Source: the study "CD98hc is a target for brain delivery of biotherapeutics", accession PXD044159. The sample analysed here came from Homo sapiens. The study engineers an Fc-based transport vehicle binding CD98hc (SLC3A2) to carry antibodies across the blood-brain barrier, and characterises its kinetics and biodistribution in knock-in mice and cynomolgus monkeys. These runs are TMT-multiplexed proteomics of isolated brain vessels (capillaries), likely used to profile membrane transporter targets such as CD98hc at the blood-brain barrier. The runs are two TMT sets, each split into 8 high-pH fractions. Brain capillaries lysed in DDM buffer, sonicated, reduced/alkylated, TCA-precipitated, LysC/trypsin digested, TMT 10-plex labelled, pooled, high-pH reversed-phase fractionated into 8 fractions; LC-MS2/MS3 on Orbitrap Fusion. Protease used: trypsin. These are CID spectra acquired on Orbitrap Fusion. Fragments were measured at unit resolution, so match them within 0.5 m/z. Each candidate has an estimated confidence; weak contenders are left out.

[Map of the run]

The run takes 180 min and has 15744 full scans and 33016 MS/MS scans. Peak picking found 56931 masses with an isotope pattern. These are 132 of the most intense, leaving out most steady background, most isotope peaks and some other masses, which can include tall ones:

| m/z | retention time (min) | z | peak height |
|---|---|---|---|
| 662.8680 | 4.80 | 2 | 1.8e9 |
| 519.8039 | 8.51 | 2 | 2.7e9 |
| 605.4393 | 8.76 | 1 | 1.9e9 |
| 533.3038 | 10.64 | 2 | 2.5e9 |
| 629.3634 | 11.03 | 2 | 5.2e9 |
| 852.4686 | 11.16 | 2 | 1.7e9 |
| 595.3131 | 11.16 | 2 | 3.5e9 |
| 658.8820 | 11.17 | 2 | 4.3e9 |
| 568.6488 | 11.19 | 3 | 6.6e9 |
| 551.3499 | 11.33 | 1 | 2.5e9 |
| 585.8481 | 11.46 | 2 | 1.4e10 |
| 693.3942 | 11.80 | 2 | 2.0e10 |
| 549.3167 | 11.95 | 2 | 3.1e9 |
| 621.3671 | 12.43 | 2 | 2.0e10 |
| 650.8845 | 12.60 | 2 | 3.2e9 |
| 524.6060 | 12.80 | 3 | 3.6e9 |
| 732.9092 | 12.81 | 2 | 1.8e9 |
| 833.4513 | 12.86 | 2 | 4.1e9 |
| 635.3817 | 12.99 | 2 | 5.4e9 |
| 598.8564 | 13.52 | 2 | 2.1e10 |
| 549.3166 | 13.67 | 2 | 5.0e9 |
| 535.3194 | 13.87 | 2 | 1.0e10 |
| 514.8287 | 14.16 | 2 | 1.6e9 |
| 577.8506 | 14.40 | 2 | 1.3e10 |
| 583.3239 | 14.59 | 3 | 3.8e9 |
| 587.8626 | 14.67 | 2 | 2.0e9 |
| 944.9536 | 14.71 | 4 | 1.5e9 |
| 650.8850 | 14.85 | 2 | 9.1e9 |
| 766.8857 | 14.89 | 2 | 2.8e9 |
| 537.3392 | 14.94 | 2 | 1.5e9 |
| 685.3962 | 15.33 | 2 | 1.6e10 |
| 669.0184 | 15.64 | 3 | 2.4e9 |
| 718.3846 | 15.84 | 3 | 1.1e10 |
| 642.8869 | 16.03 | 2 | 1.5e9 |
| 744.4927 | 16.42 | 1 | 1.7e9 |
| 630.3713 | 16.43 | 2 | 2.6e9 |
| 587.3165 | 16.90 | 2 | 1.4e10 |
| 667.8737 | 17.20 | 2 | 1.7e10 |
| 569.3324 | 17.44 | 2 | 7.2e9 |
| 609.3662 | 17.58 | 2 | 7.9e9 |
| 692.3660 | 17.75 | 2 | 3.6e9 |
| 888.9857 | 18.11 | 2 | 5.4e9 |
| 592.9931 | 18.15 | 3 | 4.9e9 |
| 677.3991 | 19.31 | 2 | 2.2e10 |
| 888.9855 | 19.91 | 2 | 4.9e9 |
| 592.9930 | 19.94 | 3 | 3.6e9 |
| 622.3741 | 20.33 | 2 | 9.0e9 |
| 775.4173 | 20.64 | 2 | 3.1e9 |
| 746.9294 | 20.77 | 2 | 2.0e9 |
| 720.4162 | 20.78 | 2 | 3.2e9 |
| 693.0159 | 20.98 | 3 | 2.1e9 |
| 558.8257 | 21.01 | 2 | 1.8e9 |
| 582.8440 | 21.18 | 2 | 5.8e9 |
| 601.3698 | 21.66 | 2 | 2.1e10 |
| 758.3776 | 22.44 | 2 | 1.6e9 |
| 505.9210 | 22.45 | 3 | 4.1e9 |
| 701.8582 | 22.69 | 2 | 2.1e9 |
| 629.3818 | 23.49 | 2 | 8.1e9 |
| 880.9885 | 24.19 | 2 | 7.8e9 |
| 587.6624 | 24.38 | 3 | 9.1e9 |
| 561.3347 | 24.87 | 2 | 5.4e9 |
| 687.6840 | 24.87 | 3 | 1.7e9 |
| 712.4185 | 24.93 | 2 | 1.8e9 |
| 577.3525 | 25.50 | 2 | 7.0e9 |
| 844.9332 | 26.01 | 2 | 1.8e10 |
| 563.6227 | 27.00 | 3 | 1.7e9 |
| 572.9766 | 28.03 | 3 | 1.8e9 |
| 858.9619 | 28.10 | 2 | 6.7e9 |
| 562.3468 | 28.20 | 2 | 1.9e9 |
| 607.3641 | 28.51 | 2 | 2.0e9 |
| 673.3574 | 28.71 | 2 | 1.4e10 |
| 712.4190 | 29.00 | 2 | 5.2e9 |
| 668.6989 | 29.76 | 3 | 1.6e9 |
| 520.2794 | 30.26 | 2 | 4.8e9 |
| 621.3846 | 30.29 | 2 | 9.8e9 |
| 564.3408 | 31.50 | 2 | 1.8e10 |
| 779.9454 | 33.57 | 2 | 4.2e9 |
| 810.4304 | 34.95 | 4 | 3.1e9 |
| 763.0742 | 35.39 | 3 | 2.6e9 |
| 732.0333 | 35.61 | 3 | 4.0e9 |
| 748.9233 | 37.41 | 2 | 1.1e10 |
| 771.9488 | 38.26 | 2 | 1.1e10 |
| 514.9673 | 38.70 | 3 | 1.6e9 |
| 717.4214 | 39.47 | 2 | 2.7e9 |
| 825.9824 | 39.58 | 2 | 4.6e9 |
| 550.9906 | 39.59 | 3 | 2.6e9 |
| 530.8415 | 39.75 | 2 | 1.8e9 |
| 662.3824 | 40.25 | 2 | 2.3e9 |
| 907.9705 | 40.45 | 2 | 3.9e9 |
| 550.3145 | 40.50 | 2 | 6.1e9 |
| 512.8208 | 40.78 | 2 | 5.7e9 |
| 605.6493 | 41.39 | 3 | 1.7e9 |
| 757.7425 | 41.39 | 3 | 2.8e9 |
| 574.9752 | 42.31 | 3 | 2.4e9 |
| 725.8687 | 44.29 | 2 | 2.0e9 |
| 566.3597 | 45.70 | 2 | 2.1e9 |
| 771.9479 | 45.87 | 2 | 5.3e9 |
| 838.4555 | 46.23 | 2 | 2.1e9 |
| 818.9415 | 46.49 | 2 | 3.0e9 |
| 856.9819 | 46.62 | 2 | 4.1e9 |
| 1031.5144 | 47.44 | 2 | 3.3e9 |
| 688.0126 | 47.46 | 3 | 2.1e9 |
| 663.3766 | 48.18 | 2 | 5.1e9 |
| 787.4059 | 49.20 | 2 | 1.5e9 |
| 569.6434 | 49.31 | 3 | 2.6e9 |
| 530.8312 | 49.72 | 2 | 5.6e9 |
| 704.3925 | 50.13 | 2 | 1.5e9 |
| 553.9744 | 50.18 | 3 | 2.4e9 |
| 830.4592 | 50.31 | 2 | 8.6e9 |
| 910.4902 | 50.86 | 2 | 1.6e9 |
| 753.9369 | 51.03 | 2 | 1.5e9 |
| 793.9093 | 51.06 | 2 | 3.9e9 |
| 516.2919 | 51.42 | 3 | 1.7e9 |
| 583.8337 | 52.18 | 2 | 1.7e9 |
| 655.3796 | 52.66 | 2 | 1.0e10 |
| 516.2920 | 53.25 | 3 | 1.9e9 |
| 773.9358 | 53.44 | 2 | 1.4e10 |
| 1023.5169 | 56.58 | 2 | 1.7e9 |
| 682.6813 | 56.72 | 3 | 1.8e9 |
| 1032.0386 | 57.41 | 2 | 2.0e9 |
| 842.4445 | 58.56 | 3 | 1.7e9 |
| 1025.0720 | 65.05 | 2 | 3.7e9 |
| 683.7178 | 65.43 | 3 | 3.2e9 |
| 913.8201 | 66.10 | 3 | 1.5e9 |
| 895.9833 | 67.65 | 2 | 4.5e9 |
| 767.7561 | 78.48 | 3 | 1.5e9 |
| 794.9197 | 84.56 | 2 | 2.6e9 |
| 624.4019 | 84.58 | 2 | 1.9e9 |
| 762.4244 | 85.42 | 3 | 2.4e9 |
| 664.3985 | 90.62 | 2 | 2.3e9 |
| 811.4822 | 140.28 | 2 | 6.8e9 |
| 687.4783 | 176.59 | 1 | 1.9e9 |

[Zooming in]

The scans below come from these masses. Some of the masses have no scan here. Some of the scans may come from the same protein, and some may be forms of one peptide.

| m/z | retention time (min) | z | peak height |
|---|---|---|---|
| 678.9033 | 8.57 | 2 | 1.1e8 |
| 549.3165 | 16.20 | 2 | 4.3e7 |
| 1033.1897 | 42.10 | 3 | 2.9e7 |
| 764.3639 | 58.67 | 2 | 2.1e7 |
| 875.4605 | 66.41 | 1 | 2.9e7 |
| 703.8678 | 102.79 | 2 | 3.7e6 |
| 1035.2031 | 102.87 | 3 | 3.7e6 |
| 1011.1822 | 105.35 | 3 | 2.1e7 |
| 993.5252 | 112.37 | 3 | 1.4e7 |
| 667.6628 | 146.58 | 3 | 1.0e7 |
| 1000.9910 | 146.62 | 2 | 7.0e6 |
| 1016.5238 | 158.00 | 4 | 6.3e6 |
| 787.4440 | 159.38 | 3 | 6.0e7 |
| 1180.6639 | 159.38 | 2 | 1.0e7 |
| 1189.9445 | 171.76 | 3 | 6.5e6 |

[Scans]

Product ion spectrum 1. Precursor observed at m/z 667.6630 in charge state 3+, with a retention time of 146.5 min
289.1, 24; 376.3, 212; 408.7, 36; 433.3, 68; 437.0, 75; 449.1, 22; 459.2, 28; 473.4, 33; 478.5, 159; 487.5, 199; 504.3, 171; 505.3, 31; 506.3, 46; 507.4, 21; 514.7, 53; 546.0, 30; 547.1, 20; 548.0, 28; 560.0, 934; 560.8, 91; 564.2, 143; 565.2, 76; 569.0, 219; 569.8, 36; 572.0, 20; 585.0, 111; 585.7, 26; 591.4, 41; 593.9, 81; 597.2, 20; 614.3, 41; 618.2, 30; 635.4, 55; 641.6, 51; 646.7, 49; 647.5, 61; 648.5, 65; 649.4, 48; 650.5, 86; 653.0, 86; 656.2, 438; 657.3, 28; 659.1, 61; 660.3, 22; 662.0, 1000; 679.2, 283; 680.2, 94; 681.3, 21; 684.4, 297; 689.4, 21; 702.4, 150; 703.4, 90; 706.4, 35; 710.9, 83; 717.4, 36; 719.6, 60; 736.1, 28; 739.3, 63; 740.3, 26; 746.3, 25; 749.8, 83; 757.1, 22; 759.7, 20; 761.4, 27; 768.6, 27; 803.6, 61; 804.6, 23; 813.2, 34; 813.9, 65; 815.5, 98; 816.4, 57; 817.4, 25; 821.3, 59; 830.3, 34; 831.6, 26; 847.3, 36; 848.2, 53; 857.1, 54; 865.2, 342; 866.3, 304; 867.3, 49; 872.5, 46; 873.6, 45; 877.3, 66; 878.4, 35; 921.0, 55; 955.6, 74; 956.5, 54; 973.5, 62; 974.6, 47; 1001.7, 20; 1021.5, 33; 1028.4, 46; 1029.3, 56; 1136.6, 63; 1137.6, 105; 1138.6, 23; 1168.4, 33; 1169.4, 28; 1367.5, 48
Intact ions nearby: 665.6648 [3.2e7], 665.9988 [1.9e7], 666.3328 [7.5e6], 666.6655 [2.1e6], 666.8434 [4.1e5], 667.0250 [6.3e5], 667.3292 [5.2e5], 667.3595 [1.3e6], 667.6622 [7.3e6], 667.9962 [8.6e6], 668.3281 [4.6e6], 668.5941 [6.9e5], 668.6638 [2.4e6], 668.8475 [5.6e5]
Peptide candidates:
1. [TMT6plex]-IYPVLGTYWDN[Deamidated]C[Carbamidomethyl]NR 95%
2. [TMT6plex]-IYPVLGTYWDNC[Carbamidomethyl]N[Deamidated]R 5%
Same sequence; the site is what is uncertain.
From: Tubulointerstitial nephritis antigen-like (TINAGL1, Q9GZM7)
Assigned peaks for the first candidate: y2 +NR 289.1, y3 +C[Carbamidomethyl] 449.1, y4 +N[Deamidated] 564.2, y5 +D 679.2, y6 +W 865.2, y7 +Y 1028.4, y7²⁺ 514.7, y9²⁺ +GT 593.9, y10²⁺ +L 650.5, b2 +[TMT6plex]-IY 506.3, b4 +PV 702.4, b5 +L 815.5, b6 +G 872.5, b7 +T 973.5, b7²⁺ 487.5, b8 +Y 1136.6, b8²⁺ 569.0, y6-H2O 847.3, b4-H2O 684.4, b7-H2O 955.6, b7-H2O²⁺ 478.5, b8-H2O²⁺ 560.0, b9-H2O²⁺ 653.0, b2 13C 507.4, y5 13C 680.2, b4 13C 703.4, b5 13C 816.4, b7-H2O 13C 956.5, b7 13C 974.6

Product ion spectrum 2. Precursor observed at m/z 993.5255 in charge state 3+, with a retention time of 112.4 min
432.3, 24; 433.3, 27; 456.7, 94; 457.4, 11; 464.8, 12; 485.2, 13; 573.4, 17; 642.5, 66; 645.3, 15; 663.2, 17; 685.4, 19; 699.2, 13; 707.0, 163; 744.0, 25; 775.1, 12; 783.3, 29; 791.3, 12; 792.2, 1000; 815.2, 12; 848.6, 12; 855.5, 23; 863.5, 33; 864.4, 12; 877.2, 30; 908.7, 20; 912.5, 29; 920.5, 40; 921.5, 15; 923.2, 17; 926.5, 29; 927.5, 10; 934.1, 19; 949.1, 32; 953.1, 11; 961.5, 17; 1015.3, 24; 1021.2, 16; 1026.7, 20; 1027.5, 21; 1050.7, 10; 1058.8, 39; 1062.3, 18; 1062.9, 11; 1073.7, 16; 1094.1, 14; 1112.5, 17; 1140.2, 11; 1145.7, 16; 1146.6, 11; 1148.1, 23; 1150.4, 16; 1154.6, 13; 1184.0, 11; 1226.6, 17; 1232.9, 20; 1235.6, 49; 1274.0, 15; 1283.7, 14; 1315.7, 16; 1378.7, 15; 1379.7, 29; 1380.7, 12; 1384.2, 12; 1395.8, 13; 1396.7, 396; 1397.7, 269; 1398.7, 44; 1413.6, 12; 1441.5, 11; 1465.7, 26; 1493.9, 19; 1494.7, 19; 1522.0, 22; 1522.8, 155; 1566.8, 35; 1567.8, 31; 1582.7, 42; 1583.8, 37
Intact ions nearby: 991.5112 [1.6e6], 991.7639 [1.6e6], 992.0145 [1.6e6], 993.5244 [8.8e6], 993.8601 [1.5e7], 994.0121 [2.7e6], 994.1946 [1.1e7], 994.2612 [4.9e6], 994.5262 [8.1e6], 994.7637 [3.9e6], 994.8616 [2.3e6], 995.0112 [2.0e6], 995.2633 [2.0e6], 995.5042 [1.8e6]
Peptide candidates:
1. [TMT6plex]-GDIGIGIAGENGLP[Oxidation]GPP[Oxidation]GPQGPP[Oxidation]GYGK[TMT6plex] 65%
From: Collagen alpha-1(XVI) chain (COL16A1, Q07092), if the peptide is right
Assigned peaks: y2 +GK[TMT6plex] 433.3, y6 863.5, y6²⁺ 432.3, y7 +G 920.5, y12²⁺ 707.0, y14 +P[Oxidation]G 1582.7, y14²⁺ 792.2, y16²⁺ +GL 877.2, y24²⁺ 1232.9, b7 855.5, b8 +A 926.5, b13 1396.7, b15 +P[Oxidation]G 1566.8, b21²⁺ 1058.8, b13-NH3 1379.7, y6 13C 864.4, y7 13C 921.5, b8 13C 927.5, b13-NH3 13C 1380.7, b13 13C 1397.7, b15 13C 1567.8, y14 13C 1583.8

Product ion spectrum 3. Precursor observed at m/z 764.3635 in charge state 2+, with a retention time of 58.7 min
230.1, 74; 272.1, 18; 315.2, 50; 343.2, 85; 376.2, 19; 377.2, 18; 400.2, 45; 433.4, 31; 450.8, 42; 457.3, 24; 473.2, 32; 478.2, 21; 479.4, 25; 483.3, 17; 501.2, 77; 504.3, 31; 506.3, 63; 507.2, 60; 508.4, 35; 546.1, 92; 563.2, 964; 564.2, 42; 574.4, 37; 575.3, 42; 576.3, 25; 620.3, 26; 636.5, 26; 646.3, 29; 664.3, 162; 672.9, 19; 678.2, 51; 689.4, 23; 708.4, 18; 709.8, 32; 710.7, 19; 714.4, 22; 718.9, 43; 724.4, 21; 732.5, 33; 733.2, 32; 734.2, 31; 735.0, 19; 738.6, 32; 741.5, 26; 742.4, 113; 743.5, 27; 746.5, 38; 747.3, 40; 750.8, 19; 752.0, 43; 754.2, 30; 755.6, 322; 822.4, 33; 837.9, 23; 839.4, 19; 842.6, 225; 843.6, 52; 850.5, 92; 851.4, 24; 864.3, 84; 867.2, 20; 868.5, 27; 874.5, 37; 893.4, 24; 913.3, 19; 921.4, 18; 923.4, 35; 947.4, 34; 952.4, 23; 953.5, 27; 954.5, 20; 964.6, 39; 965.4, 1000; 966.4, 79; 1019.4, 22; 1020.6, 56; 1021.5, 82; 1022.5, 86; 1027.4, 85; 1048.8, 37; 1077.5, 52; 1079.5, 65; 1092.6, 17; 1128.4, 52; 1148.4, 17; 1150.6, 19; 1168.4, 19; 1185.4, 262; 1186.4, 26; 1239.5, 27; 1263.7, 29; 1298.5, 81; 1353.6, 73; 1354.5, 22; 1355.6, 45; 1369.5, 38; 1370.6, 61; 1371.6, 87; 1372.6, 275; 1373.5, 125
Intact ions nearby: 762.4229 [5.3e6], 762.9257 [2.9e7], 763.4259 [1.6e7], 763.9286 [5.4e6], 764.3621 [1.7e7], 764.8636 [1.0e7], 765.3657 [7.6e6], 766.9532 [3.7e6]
Peptide candidates:
1. [TMT6plex]-LGTYWDNC[Carbamidomethyl]NR 99%
From: Tubulointerstitial nephritis antigen-like (TINAGL1, Q9GZM7)
Assigned peaks: y4 563.2, y5 +D 678.2, y6 +W 864.3, y7 +Y 1027.4, y8 +T 1128.4, y9 +G 1185.4, b1 +[TMT6plex]-L 343.2, b2 +G 400.2, b3 +T 501.2, b4 +Y 664.3, b5 +W 850.5, b6 +D 965.4, b7 +N 1079.5, b8 +C[Carbamidomethyl] 1239.5, b9 +N 1353.6, y4-NH3 546.1, b3-H2O 483.3, b4-H2O 646.3, b6-H2O 947.4, a1 315.2, p-H2O²⁺ 755.6, y4 13C 564.2, b5 13C 851.4, b6 13C 966.4, y9 13C 1186.4, b9 13C 1354.5

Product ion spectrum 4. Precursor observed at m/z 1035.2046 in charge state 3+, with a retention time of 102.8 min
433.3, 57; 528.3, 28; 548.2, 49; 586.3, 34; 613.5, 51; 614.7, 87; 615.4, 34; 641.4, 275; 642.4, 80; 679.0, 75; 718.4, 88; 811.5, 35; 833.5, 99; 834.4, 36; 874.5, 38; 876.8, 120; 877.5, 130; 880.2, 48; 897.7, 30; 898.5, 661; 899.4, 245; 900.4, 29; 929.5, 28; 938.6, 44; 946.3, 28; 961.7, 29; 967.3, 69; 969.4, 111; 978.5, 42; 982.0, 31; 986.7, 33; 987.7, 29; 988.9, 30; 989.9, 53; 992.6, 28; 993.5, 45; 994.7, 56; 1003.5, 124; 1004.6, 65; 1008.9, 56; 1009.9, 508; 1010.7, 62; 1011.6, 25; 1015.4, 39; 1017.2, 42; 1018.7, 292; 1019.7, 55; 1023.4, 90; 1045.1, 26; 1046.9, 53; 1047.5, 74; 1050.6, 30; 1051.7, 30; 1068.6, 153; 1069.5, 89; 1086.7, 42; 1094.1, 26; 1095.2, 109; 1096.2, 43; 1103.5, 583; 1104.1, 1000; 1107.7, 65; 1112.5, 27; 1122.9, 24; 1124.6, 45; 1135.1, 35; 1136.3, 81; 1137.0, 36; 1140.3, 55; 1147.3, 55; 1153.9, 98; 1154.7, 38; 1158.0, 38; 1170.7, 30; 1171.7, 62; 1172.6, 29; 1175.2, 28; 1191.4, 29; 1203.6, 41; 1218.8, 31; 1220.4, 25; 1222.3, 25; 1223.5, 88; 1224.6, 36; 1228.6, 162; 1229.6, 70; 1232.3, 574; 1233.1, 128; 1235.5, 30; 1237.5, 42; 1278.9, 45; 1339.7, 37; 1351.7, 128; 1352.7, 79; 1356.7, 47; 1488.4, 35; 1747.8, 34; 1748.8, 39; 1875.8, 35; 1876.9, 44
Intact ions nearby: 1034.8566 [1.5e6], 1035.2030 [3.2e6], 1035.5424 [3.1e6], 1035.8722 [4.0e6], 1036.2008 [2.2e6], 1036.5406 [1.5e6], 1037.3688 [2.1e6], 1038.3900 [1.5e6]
Peptide candidates:
1. [TMT6plex]-GPSGLP[Oxidation]GSP[Oxidation]GP[Oxidation]P[Oxidation]GP[Oxidation]P[Oxidation]GIQGPAGLDGLDGK[TMT6plex] 75%
From: Collagen alpha-1(XVI) chain (COL16A1, Q07092), if the peptide is right
Assigned peaks: y2 +GK[TMT6plex] 433.3, y3 +D 548.2, y5 +GL 718.4, y6 +D 833.5, y8 +GL 1003.5, y10 +PA 1171.7, y10²⁺ 586.3, y11 +G 1228.6, y11²⁺ 614.7, y12 +Q 1356.7, y16²⁺ 877.5, y19²⁺ +P[Oxidation]P[Oxidation]G 1018.7, y21²⁺ +P[Oxidation]G 1103.5, y22²⁺ +S 1147.3, y24²⁺ +P[Oxidation]G 1232.3, b4 528.3, b5 +L 641.4, b7 +P[Oxidation]G 811.5, b8 +S 898.5, b10 +P[Oxidation]G 1068.6, b13 +P[Oxidation]P[Oxidation]G 1351.7, b17 1747.8, b17²⁺ 874.5, b18²⁺ +Q 938.6, b23²⁺ 1136.3, b25²⁺ +DG 1222.3, y12-NH3 1339.7, b9-H2O 993.5, b10-H2O 1050.6, y19-H2O²⁺ or y19-NH3²⁺ 1009.9, y24-NH3²⁺ or y24-H2O²⁺ 1223.5, b5 13C 642.4, y6 13C 834.4, b8 13C 899.4, y8 13C 1004.6, b10 13C 1069.5, y10 13C 1172.6, y11 13C 1229.6, b13 13C 1352.7, b17 13C 1748.8

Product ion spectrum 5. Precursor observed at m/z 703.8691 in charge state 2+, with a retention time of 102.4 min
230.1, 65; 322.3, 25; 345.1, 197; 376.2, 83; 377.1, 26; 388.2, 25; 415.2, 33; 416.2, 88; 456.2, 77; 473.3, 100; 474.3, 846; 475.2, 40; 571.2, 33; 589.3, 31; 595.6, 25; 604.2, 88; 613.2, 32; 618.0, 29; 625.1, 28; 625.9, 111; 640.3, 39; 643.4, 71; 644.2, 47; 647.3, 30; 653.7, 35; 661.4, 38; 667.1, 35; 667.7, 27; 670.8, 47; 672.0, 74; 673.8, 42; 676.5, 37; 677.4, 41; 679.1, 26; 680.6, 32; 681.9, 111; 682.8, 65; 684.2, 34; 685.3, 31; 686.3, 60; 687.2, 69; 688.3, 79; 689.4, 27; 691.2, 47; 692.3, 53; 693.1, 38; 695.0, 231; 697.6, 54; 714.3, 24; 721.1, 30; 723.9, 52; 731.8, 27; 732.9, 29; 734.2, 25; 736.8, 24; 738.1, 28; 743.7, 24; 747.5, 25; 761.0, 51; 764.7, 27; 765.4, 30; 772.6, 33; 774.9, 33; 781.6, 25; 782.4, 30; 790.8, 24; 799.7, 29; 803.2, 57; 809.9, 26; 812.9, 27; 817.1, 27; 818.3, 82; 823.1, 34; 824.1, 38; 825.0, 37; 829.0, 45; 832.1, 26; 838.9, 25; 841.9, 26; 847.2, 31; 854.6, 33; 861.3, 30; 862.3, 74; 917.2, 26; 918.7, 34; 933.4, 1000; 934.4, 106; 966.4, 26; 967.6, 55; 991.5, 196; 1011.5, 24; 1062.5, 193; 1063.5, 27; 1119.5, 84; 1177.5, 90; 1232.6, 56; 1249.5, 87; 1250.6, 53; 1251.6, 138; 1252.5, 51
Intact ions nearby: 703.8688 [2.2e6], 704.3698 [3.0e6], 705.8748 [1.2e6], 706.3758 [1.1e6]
Peptide candidates:
1. [TMT6plex]-WGMTLDEGIR 99%
From: Tubulointerstitial nephritis antigen-like (TINAGL1, Q9GZM7)
Assigned peaks: y3 +GIR 345.1, y4 +E 474.3, y5 +D 589.3, y8 +MTL 934.4, y9 +G 991.5, b1 +[TMT6plex]-W 416.2, b2 +G 473.3, b3 +M 604.2, b5 +TL 818.3, b6 +D 933.4, b7 +E 1062.5, b8 +G 1119.5, b9 +I 1232.6, b4-H2O 687.2, a1 388.2, a4 677.4, p-H2O²⁺ 695.0, y4 13C 475.2, b7 13C 1063.5

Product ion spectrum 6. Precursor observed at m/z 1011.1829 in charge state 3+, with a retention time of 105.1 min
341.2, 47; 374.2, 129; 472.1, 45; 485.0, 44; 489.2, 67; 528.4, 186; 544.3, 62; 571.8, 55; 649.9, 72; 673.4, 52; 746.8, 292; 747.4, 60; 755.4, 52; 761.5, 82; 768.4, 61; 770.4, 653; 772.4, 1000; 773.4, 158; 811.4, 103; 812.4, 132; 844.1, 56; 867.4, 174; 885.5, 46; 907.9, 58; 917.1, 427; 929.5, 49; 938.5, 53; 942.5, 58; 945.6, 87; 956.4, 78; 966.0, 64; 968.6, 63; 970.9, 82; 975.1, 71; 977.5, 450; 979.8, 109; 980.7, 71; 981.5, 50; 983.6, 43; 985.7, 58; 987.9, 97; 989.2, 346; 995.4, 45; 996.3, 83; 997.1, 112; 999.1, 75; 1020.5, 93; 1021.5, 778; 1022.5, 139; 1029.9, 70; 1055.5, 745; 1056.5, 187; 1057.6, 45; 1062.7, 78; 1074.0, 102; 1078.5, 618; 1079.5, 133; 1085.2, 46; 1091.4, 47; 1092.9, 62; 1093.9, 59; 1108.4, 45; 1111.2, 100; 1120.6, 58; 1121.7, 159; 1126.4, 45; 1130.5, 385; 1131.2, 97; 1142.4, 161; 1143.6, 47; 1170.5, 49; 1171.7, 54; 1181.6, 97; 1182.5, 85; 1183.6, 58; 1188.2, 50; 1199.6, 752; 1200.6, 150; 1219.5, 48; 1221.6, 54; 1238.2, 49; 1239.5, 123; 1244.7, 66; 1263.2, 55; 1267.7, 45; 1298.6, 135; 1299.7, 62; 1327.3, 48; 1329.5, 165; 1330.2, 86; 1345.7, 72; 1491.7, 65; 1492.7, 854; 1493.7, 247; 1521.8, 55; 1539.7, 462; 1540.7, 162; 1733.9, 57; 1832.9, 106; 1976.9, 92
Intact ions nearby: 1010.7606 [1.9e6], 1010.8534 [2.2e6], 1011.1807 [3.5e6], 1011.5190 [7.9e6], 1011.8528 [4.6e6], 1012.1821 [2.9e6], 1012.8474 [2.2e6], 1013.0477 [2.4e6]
Peptide candidates:
1. [TMT6plex]-GSP[Oxidation]GPP[Oxidation]GPIGPP[Oxidation]GFP[Oxidation]GAVGSP[Oxidation]GLP[Oxidation]GLQGER 60%
2. [TMT6plex]-GSP[Oxidation]GP[Oxidation]PGPIGPP[Oxidation]GFP[Oxidation]GAVGSP[Oxidation]GLP[Oxidation]GLQGER 5%
Same sequence; the site is what is uncertain.
From: Collagen alpha-1(XVI) chain (COL16A1, Q07092), if the peptide is right
Assigned peaks for the first candidate: y4 489.2, y7 +P[Oxidation]GL 772.4, y8 +L 885.5, y9 +G 942.5, y10 +P[Oxidation] 1055.5, y10²⁺ 528.4, y11 +S 1142.4, y11²⁺ 571.8, y12 +G 1199.6, y13 +V 1298.6, y13²⁺ 649.9, y16 +P[Oxidation]GA 1539.7, y16²⁺ 770.4, y17²⁺ +F 844.1, y20²⁺ +PP[Oxidation]G 977.5, y22²⁺ +IG 1062.7, y23²⁺ +P 1111.2, y26²⁺ +PP[Oxidation]G 1244.7, y28²⁺ +P[Oxidation]G 1329.5, b2 +[TMT6plex]-GS 374.2, b4 +P[Oxidation]G 544.3, b7 +PP[Oxidation]G 811.4, b9 +PI 1021.5, b10 +G 1078.5, b13 +PP[Oxidation]G 1345.7, b14 +F 1492.7, b17 +P[Oxidation]GA 1733.9, b18 +V 1832.9, b18²⁺ 917.1, b19²⁺ +G 945.6, b20 +S 1976.9, b20²⁺ 989.2, b22²⁺ +P[Oxidation]G 1074.0, b23²⁺ +L 1130.5, y7-NH3 755.4, y12-H2O 1181.6, y16-H2O 1521.8, y16-H2O²⁺ 761.5, y20-H2O²⁺ 968.6, y21-H2O²⁺ 997.1, b18-H2O²⁺ 907.9, b23-H2O²⁺ 1121.7, b26-H2O²⁺ 1263.2, b27-H2O²⁺ 1327.3, b17²⁺ or y8-H2O 867.4, y7 13C 773.4, b9 13C 1022.5, y10 13C 1056.5, b10 13C 1079.5, y11 13C 1143.6, y12-H2O 13C 1182.5, y12 13C 1200.6, y13 13C 1299.7, b14 13C 1493.7, y16 13C 1540.7

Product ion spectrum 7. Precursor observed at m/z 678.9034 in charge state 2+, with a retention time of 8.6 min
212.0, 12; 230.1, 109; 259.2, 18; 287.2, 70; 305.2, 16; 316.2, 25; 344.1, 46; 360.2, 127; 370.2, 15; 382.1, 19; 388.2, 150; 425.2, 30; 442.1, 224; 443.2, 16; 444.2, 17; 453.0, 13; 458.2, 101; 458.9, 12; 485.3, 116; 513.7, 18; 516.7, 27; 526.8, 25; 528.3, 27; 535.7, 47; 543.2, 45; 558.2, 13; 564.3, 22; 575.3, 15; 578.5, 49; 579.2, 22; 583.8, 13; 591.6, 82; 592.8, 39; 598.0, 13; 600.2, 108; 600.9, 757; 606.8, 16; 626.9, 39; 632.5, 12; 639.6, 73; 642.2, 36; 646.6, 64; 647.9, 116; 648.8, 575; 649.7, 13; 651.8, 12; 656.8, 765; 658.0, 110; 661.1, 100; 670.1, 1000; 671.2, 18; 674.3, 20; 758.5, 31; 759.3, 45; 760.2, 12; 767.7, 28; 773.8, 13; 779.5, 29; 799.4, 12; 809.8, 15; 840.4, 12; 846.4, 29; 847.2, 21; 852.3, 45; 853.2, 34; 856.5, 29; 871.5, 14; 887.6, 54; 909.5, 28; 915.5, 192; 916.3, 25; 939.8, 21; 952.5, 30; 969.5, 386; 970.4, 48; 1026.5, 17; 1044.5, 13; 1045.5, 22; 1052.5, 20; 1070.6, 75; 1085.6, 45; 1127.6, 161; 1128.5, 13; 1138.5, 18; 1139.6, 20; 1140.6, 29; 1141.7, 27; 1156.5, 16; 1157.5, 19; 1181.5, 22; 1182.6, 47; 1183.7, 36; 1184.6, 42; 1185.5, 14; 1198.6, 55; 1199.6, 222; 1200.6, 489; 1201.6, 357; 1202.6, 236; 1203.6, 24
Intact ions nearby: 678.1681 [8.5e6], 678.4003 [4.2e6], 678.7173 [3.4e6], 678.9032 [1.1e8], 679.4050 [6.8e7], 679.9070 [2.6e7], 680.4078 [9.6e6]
Peptide candidates:
1. [TMT6plex]-GTPGEK[TMT6plex]GPR 90%
From: Collagen alpha-1(XVI) chain (COL16A1, Q07092)
Assigned peaks: y7 969.5, y8 +T 1070.6, b1 +[TMT6plex]-G 287.2, b2 +T 388.2, b3 +P 485.3, b7 1085.6, b8 +P 1182.6, y7-NH3 952.5, y8-H2O 1052.5, a2 360.2, p-H2O²⁺ 670.1, y7 13C 970.4, b8 13C 1183.7

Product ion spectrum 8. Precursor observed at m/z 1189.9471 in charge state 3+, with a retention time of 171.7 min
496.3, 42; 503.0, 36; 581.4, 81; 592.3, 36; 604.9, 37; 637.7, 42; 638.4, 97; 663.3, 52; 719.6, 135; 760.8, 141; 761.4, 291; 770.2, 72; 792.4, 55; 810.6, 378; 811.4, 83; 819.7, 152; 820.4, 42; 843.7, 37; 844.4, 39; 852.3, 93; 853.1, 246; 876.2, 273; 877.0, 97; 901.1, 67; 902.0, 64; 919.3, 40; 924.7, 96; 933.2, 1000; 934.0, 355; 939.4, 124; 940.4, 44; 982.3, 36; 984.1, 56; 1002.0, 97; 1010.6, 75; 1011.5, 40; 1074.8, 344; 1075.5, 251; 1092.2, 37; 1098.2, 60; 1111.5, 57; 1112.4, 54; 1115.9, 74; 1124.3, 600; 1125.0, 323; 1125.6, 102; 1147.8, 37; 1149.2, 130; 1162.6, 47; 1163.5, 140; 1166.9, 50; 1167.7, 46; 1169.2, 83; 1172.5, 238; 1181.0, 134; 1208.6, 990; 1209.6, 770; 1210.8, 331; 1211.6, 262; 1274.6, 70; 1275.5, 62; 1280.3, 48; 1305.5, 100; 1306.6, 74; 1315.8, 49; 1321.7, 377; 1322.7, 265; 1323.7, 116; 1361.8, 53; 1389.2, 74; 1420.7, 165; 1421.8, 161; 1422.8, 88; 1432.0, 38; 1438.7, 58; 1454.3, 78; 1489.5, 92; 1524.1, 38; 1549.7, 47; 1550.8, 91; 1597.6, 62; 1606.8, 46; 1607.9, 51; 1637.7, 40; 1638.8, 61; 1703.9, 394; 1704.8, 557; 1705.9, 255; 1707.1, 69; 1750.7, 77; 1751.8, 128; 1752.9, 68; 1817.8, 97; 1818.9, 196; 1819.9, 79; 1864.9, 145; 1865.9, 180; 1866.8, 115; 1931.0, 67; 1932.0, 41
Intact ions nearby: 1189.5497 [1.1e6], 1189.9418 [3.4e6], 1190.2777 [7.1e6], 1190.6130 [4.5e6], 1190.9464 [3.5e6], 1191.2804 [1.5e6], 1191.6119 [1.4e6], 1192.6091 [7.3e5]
Peptide candidates:
1. [TMT6plex]-SSVMNM[Oxidation]HEIYTVLNPGEVLPTAFEASEK[TMT6plex] 50%
2. [TMT6plex]-SSVM[Oxidation]NMHEIYTVLNPGEVLPTAFEASEK[TMT6plex] 45%
Same sequence; the site is what is uncertain.
From: Tubulointerstitial nephritis antigen-like (TINAGL1, Q9GZM7)
Assigned peaks for the first candidate: y3 +SEK[TMT6plex] 592.3, y4 +A 663.3, y5 +E 792.4, y6 +F 939.4, y7 +A 1010.6, y8 +T 1111.5, y9 +P 1208.6, y9²⁺ 604.9, y10 +L 1321.7, y11 +V 1420.7, y12 +E 1549.7, y13 +G 1606.8, y14 +P 1703.9, y14²⁺ 852.3, y15 +N 1817.8, y16 +L 1931.0, y19²⁺ +YTV 1147.8, b8²⁺ 581.4, b9 +I 1274.6, b10²⁺ +Y 719.6, b12 +TV 1637.7, b12²⁺ 819.7, b13 +L 1750.7, b13²⁺ 876.2, b14 +N 1864.9, b14²⁺ 933.2, b17²⁺ +PGE 1074.8, b18²⁺ +V 1124.3, b19²⁺ +L 1181.0, y6 13C 940.4, y7 13C 1011.5, y9 13C 1209.6, b9 13C 1275.5, y10 13C 1322.7, y11 13C 1421.8, y13 13C 1607.9, b14 13C 1865.9, y16 13C 1932.0

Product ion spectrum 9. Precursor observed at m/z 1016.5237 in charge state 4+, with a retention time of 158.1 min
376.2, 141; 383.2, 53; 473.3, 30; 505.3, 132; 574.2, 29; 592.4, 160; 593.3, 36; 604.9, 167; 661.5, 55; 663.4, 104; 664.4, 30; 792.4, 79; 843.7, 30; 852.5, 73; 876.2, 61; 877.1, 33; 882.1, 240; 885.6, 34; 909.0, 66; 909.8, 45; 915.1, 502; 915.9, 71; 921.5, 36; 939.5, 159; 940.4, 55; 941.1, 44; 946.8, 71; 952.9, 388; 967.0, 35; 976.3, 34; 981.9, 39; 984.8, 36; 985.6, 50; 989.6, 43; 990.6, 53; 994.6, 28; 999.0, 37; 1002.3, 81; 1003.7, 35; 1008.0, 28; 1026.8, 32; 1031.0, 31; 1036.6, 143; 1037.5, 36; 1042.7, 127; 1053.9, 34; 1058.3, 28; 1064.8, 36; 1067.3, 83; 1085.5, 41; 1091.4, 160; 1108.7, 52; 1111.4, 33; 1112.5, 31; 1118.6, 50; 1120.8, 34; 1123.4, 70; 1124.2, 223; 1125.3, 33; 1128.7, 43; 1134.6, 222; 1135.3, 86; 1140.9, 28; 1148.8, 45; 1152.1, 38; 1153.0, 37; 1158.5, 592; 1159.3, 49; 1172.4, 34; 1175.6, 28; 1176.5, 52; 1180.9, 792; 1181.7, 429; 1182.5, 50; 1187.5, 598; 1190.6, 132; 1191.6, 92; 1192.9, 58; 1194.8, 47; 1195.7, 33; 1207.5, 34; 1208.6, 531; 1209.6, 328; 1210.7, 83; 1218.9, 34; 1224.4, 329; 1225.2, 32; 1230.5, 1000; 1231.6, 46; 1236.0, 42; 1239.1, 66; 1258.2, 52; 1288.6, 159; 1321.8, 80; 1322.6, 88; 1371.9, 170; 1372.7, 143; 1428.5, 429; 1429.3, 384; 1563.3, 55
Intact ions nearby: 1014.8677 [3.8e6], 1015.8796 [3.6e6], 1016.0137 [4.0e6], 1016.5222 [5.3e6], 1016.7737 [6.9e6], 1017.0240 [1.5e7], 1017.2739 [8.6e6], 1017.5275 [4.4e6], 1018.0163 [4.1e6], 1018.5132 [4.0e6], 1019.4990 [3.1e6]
Peptide candidates:
1. LGTIRPSSSVMNM[Oxidation]HEIYTVLNPGEVLPTAFEASEK[TMT6plex] 50%
2. LGTIRPSSSVM[Oxidation]NMHEIYTVLNPGEVLPTAFEASEK[TMT6plex] 35%
3. LGTIRP[Oxidation]SSSVMNMHEIYTVLNPGEVLPTAFEASEK[TMT6plex] 10%
Same sequence; the site is what is uncertain.
From: Tubulointerstitial nephritis antigen-like (TINAGL1, Q9GZM7)
Assigned peaks for the first candidate: y1 +K[TMT6plex] 376.2, y2 +E 505.3, y3 +S 592.4, y4 +A 663.4, y5 +E 792.4, y6 +F 939.5, y9 +PTA 1208.6, y9²⁺ 604.9, y10 +L 1321.8, b17²⁺ 967.0, b19²⁺ +TV 1067.3, b21²⁺ +LN 1180.9, b24²⁺ +PGE 1322.6, b24³⁺ 882.1, b25²⁺ +V 1371.9, b25³⁺ 915.1, b26²⁺ +L 1428.5, b30³⁺ 1091.4, y6-H2O 921.5, y9-H2O 1190.6, y3 13C 593.3, y4 13C 664.4, y6 13C 940.4, y9 13C 1209.6

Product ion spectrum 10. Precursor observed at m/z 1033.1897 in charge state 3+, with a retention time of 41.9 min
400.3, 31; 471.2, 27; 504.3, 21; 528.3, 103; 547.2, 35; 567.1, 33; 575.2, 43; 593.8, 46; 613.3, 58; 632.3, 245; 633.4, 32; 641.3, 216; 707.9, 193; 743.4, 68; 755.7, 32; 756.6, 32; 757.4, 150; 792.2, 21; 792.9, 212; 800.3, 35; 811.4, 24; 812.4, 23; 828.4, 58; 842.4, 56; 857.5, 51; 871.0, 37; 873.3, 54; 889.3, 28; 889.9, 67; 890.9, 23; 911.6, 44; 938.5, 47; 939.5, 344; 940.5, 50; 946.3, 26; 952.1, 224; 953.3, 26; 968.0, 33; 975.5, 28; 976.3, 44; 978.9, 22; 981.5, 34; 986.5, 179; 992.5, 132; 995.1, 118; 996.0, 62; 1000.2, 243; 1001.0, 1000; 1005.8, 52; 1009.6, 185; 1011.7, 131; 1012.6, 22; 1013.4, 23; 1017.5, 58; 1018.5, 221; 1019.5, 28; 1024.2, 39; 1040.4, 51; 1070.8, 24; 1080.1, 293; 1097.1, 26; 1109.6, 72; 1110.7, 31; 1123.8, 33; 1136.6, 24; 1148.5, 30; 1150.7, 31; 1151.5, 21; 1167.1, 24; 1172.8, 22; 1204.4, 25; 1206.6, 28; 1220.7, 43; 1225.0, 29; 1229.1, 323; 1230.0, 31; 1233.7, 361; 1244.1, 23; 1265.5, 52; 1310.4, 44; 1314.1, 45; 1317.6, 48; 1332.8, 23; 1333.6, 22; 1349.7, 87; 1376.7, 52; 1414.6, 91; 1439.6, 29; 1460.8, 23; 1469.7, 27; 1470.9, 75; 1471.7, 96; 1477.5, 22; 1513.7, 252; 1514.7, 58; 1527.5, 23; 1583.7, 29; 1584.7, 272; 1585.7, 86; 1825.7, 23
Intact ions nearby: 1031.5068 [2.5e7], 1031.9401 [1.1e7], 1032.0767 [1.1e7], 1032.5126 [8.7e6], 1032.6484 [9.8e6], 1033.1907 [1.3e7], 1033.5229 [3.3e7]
Peptide candidates:
1. [TMT6plex]-GLAGLP[Oxidation]GQP[Oxidation]GPP[Oxidation]GHP[Oxidation]GPP[Oxidation]GEP[Oxidation]GTDGAAGK[TMT6plex] 70%
From: Collagen alpha-1(XVI) chain (COL16A1, Q07092), if the peptide is right
Assigned peaks: y3 +AGK[TMT6plex] 504.3, y4 +A 575.2, y5 +G 632.3, y9 1018.5, y12 +P[Oxidation]GE 1317.6, y13 +P 1414.6, y13²⁺ 707.9, y14 +G 1471.7, y15 +P[Oxidation] 1584.7, y15²⁺ 792.9, y17²⁺ +GH 889.9, y18²⁺ +P[Oxidation] 946.3, y19²⁺ +P 995.1, y21²⁺ +P[Oxidation]G 1080.1, y24²⁺ +P[Oxidation]GQ 1229.1, y26²⁺ +GL 1314.1, y27²⁺ +A 1349.7, b2 +[TMT6plex]-GL 400.3, b3 +A 471.2, b4 +G 528.3, b5 +L 641.3, b7 +P[Oxidation]G 811.4, b8 +Q 939.5, b10 +P[Oxidation]G 1109.6, b11 +P 1206.6, b13 +P[Oxidation]G 1376.7, b14 +H 1513.7, b14²⁺ 757.4, b16²⁺ +P[Oxidation]G 842.4, b21²⁺ 1097.1, b24²⁺ +GTD 1233.7, y5 13C 633.4, b8 13C 940.5, y9 13C 1019.5, b10 13C 1110.7, b14 13C 1514.7, y15 13C 1585.7

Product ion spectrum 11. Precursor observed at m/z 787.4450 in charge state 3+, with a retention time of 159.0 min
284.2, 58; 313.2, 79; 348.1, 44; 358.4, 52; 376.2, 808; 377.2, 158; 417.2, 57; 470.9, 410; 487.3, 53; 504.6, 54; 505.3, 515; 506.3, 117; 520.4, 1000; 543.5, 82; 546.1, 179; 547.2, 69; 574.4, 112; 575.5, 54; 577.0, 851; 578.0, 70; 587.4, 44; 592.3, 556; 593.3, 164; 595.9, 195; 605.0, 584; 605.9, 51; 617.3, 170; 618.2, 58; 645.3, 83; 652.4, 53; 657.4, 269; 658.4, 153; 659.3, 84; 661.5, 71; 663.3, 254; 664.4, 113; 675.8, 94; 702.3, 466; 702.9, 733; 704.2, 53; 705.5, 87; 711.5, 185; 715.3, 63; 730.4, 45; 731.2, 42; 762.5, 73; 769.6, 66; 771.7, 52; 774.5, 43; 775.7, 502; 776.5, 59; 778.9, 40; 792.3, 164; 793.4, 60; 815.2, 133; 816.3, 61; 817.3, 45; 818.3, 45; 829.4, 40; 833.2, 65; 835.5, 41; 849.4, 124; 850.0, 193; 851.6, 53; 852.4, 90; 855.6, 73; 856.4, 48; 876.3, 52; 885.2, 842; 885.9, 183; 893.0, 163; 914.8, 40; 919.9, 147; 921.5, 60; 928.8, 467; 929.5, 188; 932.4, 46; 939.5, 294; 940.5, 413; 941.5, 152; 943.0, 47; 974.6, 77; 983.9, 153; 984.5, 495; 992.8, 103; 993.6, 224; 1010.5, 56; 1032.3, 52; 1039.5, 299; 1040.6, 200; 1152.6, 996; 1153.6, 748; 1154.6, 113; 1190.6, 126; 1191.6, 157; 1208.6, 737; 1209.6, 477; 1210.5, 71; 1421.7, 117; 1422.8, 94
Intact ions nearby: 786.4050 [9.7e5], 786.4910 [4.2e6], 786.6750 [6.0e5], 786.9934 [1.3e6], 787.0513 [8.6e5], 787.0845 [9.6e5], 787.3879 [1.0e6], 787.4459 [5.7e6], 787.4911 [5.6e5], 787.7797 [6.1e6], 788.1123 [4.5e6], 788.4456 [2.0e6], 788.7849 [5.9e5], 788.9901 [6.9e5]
Peptide candidates:
1. [TMT6plex]-TVLNPGEVLPTAFEASEK[TMT6plex] 99%
From: Tubulointerstitial nephritis antigen-like (TINAGL1, Q9GZM7)
Assigned peaks: y1 +K[TMT6plex] 376.2, y2 +E 505.3, y3 +S 592.3, y4 +A 663.3, y5 +E 792.3, y6 +F 939.5, y7 +A 1010.5, y9 +PT 1208.6, y9²⁺ 605.0, y10²⁺ +L 661.5, y12²⁺ +EV 775.7, y14²⁺ +PG 852.4, b3 +[TMT6plex]-TVL 543.5, b4 +N 657.4, b7 +PGE 940.5, b8 +V 1039.5, b8²⁺ 520.4, b9 +L 1152.6, b9²⁺ 577.0, b11²⁺ +PT 675.8, b12 +A 1421.7, b12²⁺ 711.5, b14²⁺ +FE 849.4, b15²⁺ +A 885.2, b16²⁺ +S 928.8, y2-H2O 487.3, y3-H2O 574.4, y4-H2O 645.3, y6-H2O 921.5, y9-H2O 1190.6, y9-NH3 1191.6, y9-H2O²⁺ 595.9, y1 13C 377.2, y2 13C 506.3, y3-H2O 13C 575.5, y3 13C 593.3, b4 13C 658.4, y4 13C 664.4, b7 13C 941.5, b8 13C 1040.6, b9 13C 1153.6, y9 13C 1209.6, b12 13C 1422.8

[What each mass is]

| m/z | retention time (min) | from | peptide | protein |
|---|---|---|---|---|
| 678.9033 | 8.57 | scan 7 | [TMT6plex]-GTPGEK[TMT6plex]GPR | COL16A1 |
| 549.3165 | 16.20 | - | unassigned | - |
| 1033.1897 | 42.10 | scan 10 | [TMT6plex]-GLAGLP[Oxidation]GQP[Oxidation]GPP[Oxidation]GHP[Oxidation]GPP[Oxidation]GEP[Oxidation]GTDGAAGK[TMT6plex] (uncertain) | COL16A1, if the peptide is right |
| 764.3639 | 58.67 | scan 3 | [TMT6plex]-LGTYWDNC[Carbamidomethyl]NR | TINAGL1 |
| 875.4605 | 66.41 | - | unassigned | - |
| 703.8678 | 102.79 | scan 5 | [TMT6plex]-WGMTLDEGIR | TINAGL1 |
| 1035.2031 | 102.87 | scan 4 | [TMT6plex]-GPSGLP[Oxidation]GSP[Oxidation]GP[Oxidation]P[Oxidation]GP[Oxidation]P[Oxidation]GIQGPAGLDGLDGK[TMT6plex] (uncertain) | COL16A1, if the peptide is right |
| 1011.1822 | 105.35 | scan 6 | [TMT6plex]-GSP[Oxidation]GPP[Oxidation]GPIGPP[Oxidation]GFP[Oxidation]GAVGSP[Oxidation]GLP[Oxidation]GLQGER (uncertain) | COL16A1, if the peptide is right |
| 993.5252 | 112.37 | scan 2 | [TMT6plex]-GDIGIGIAGENGLP[Oxidation]GPP[Oxidation]GPQGPP[Oxidation]GYGK[TMT6plex] (uncertain) | COL16A1, if the peptide is right |
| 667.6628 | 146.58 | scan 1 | [TMT6plex]-IYPVLGTYWDN[Deamidated]C[Carbamidomethyl]NR (site uncertain) | TINAGL1 |
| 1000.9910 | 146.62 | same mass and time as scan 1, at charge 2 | [TMT6plex]-IYPVLGTYWDN[Deamidated]C[Carbamidomethyl]NR (site uncertain) | TINAGL1 |
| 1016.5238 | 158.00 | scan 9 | LGTIRPSSSVMNM[Oxidation]HEIYTVLNPGEVLPTAFEASEK[TMT6plex] (site uncertain) | TINAGL1 |
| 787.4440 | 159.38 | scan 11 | [TMT6plex]-TVLNPGEVLPTAFEASEK[TMT6plex] | TINAGL1 |
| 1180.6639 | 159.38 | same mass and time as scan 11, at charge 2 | [TMT6plex]-TVLNPGEVLPTAFEASEK[TMT6plex] | TINAGL1 |
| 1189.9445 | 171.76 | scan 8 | [TMT6plex]-SSVMNM[Oxidation]HEIYTVLNPGEVLPTAFEASEK[TMT6plex] (site uncertain) | TINAGL1 |

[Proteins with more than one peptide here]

- Scans 1, 3, 5, 8, 9 and 11: 6 peptides of Tubulointerstitial nephritis antigen-like (TINAGL1, Q9GZM7). These scans cover residues 111-124, 166-175 and 178-212 of its 467 residues.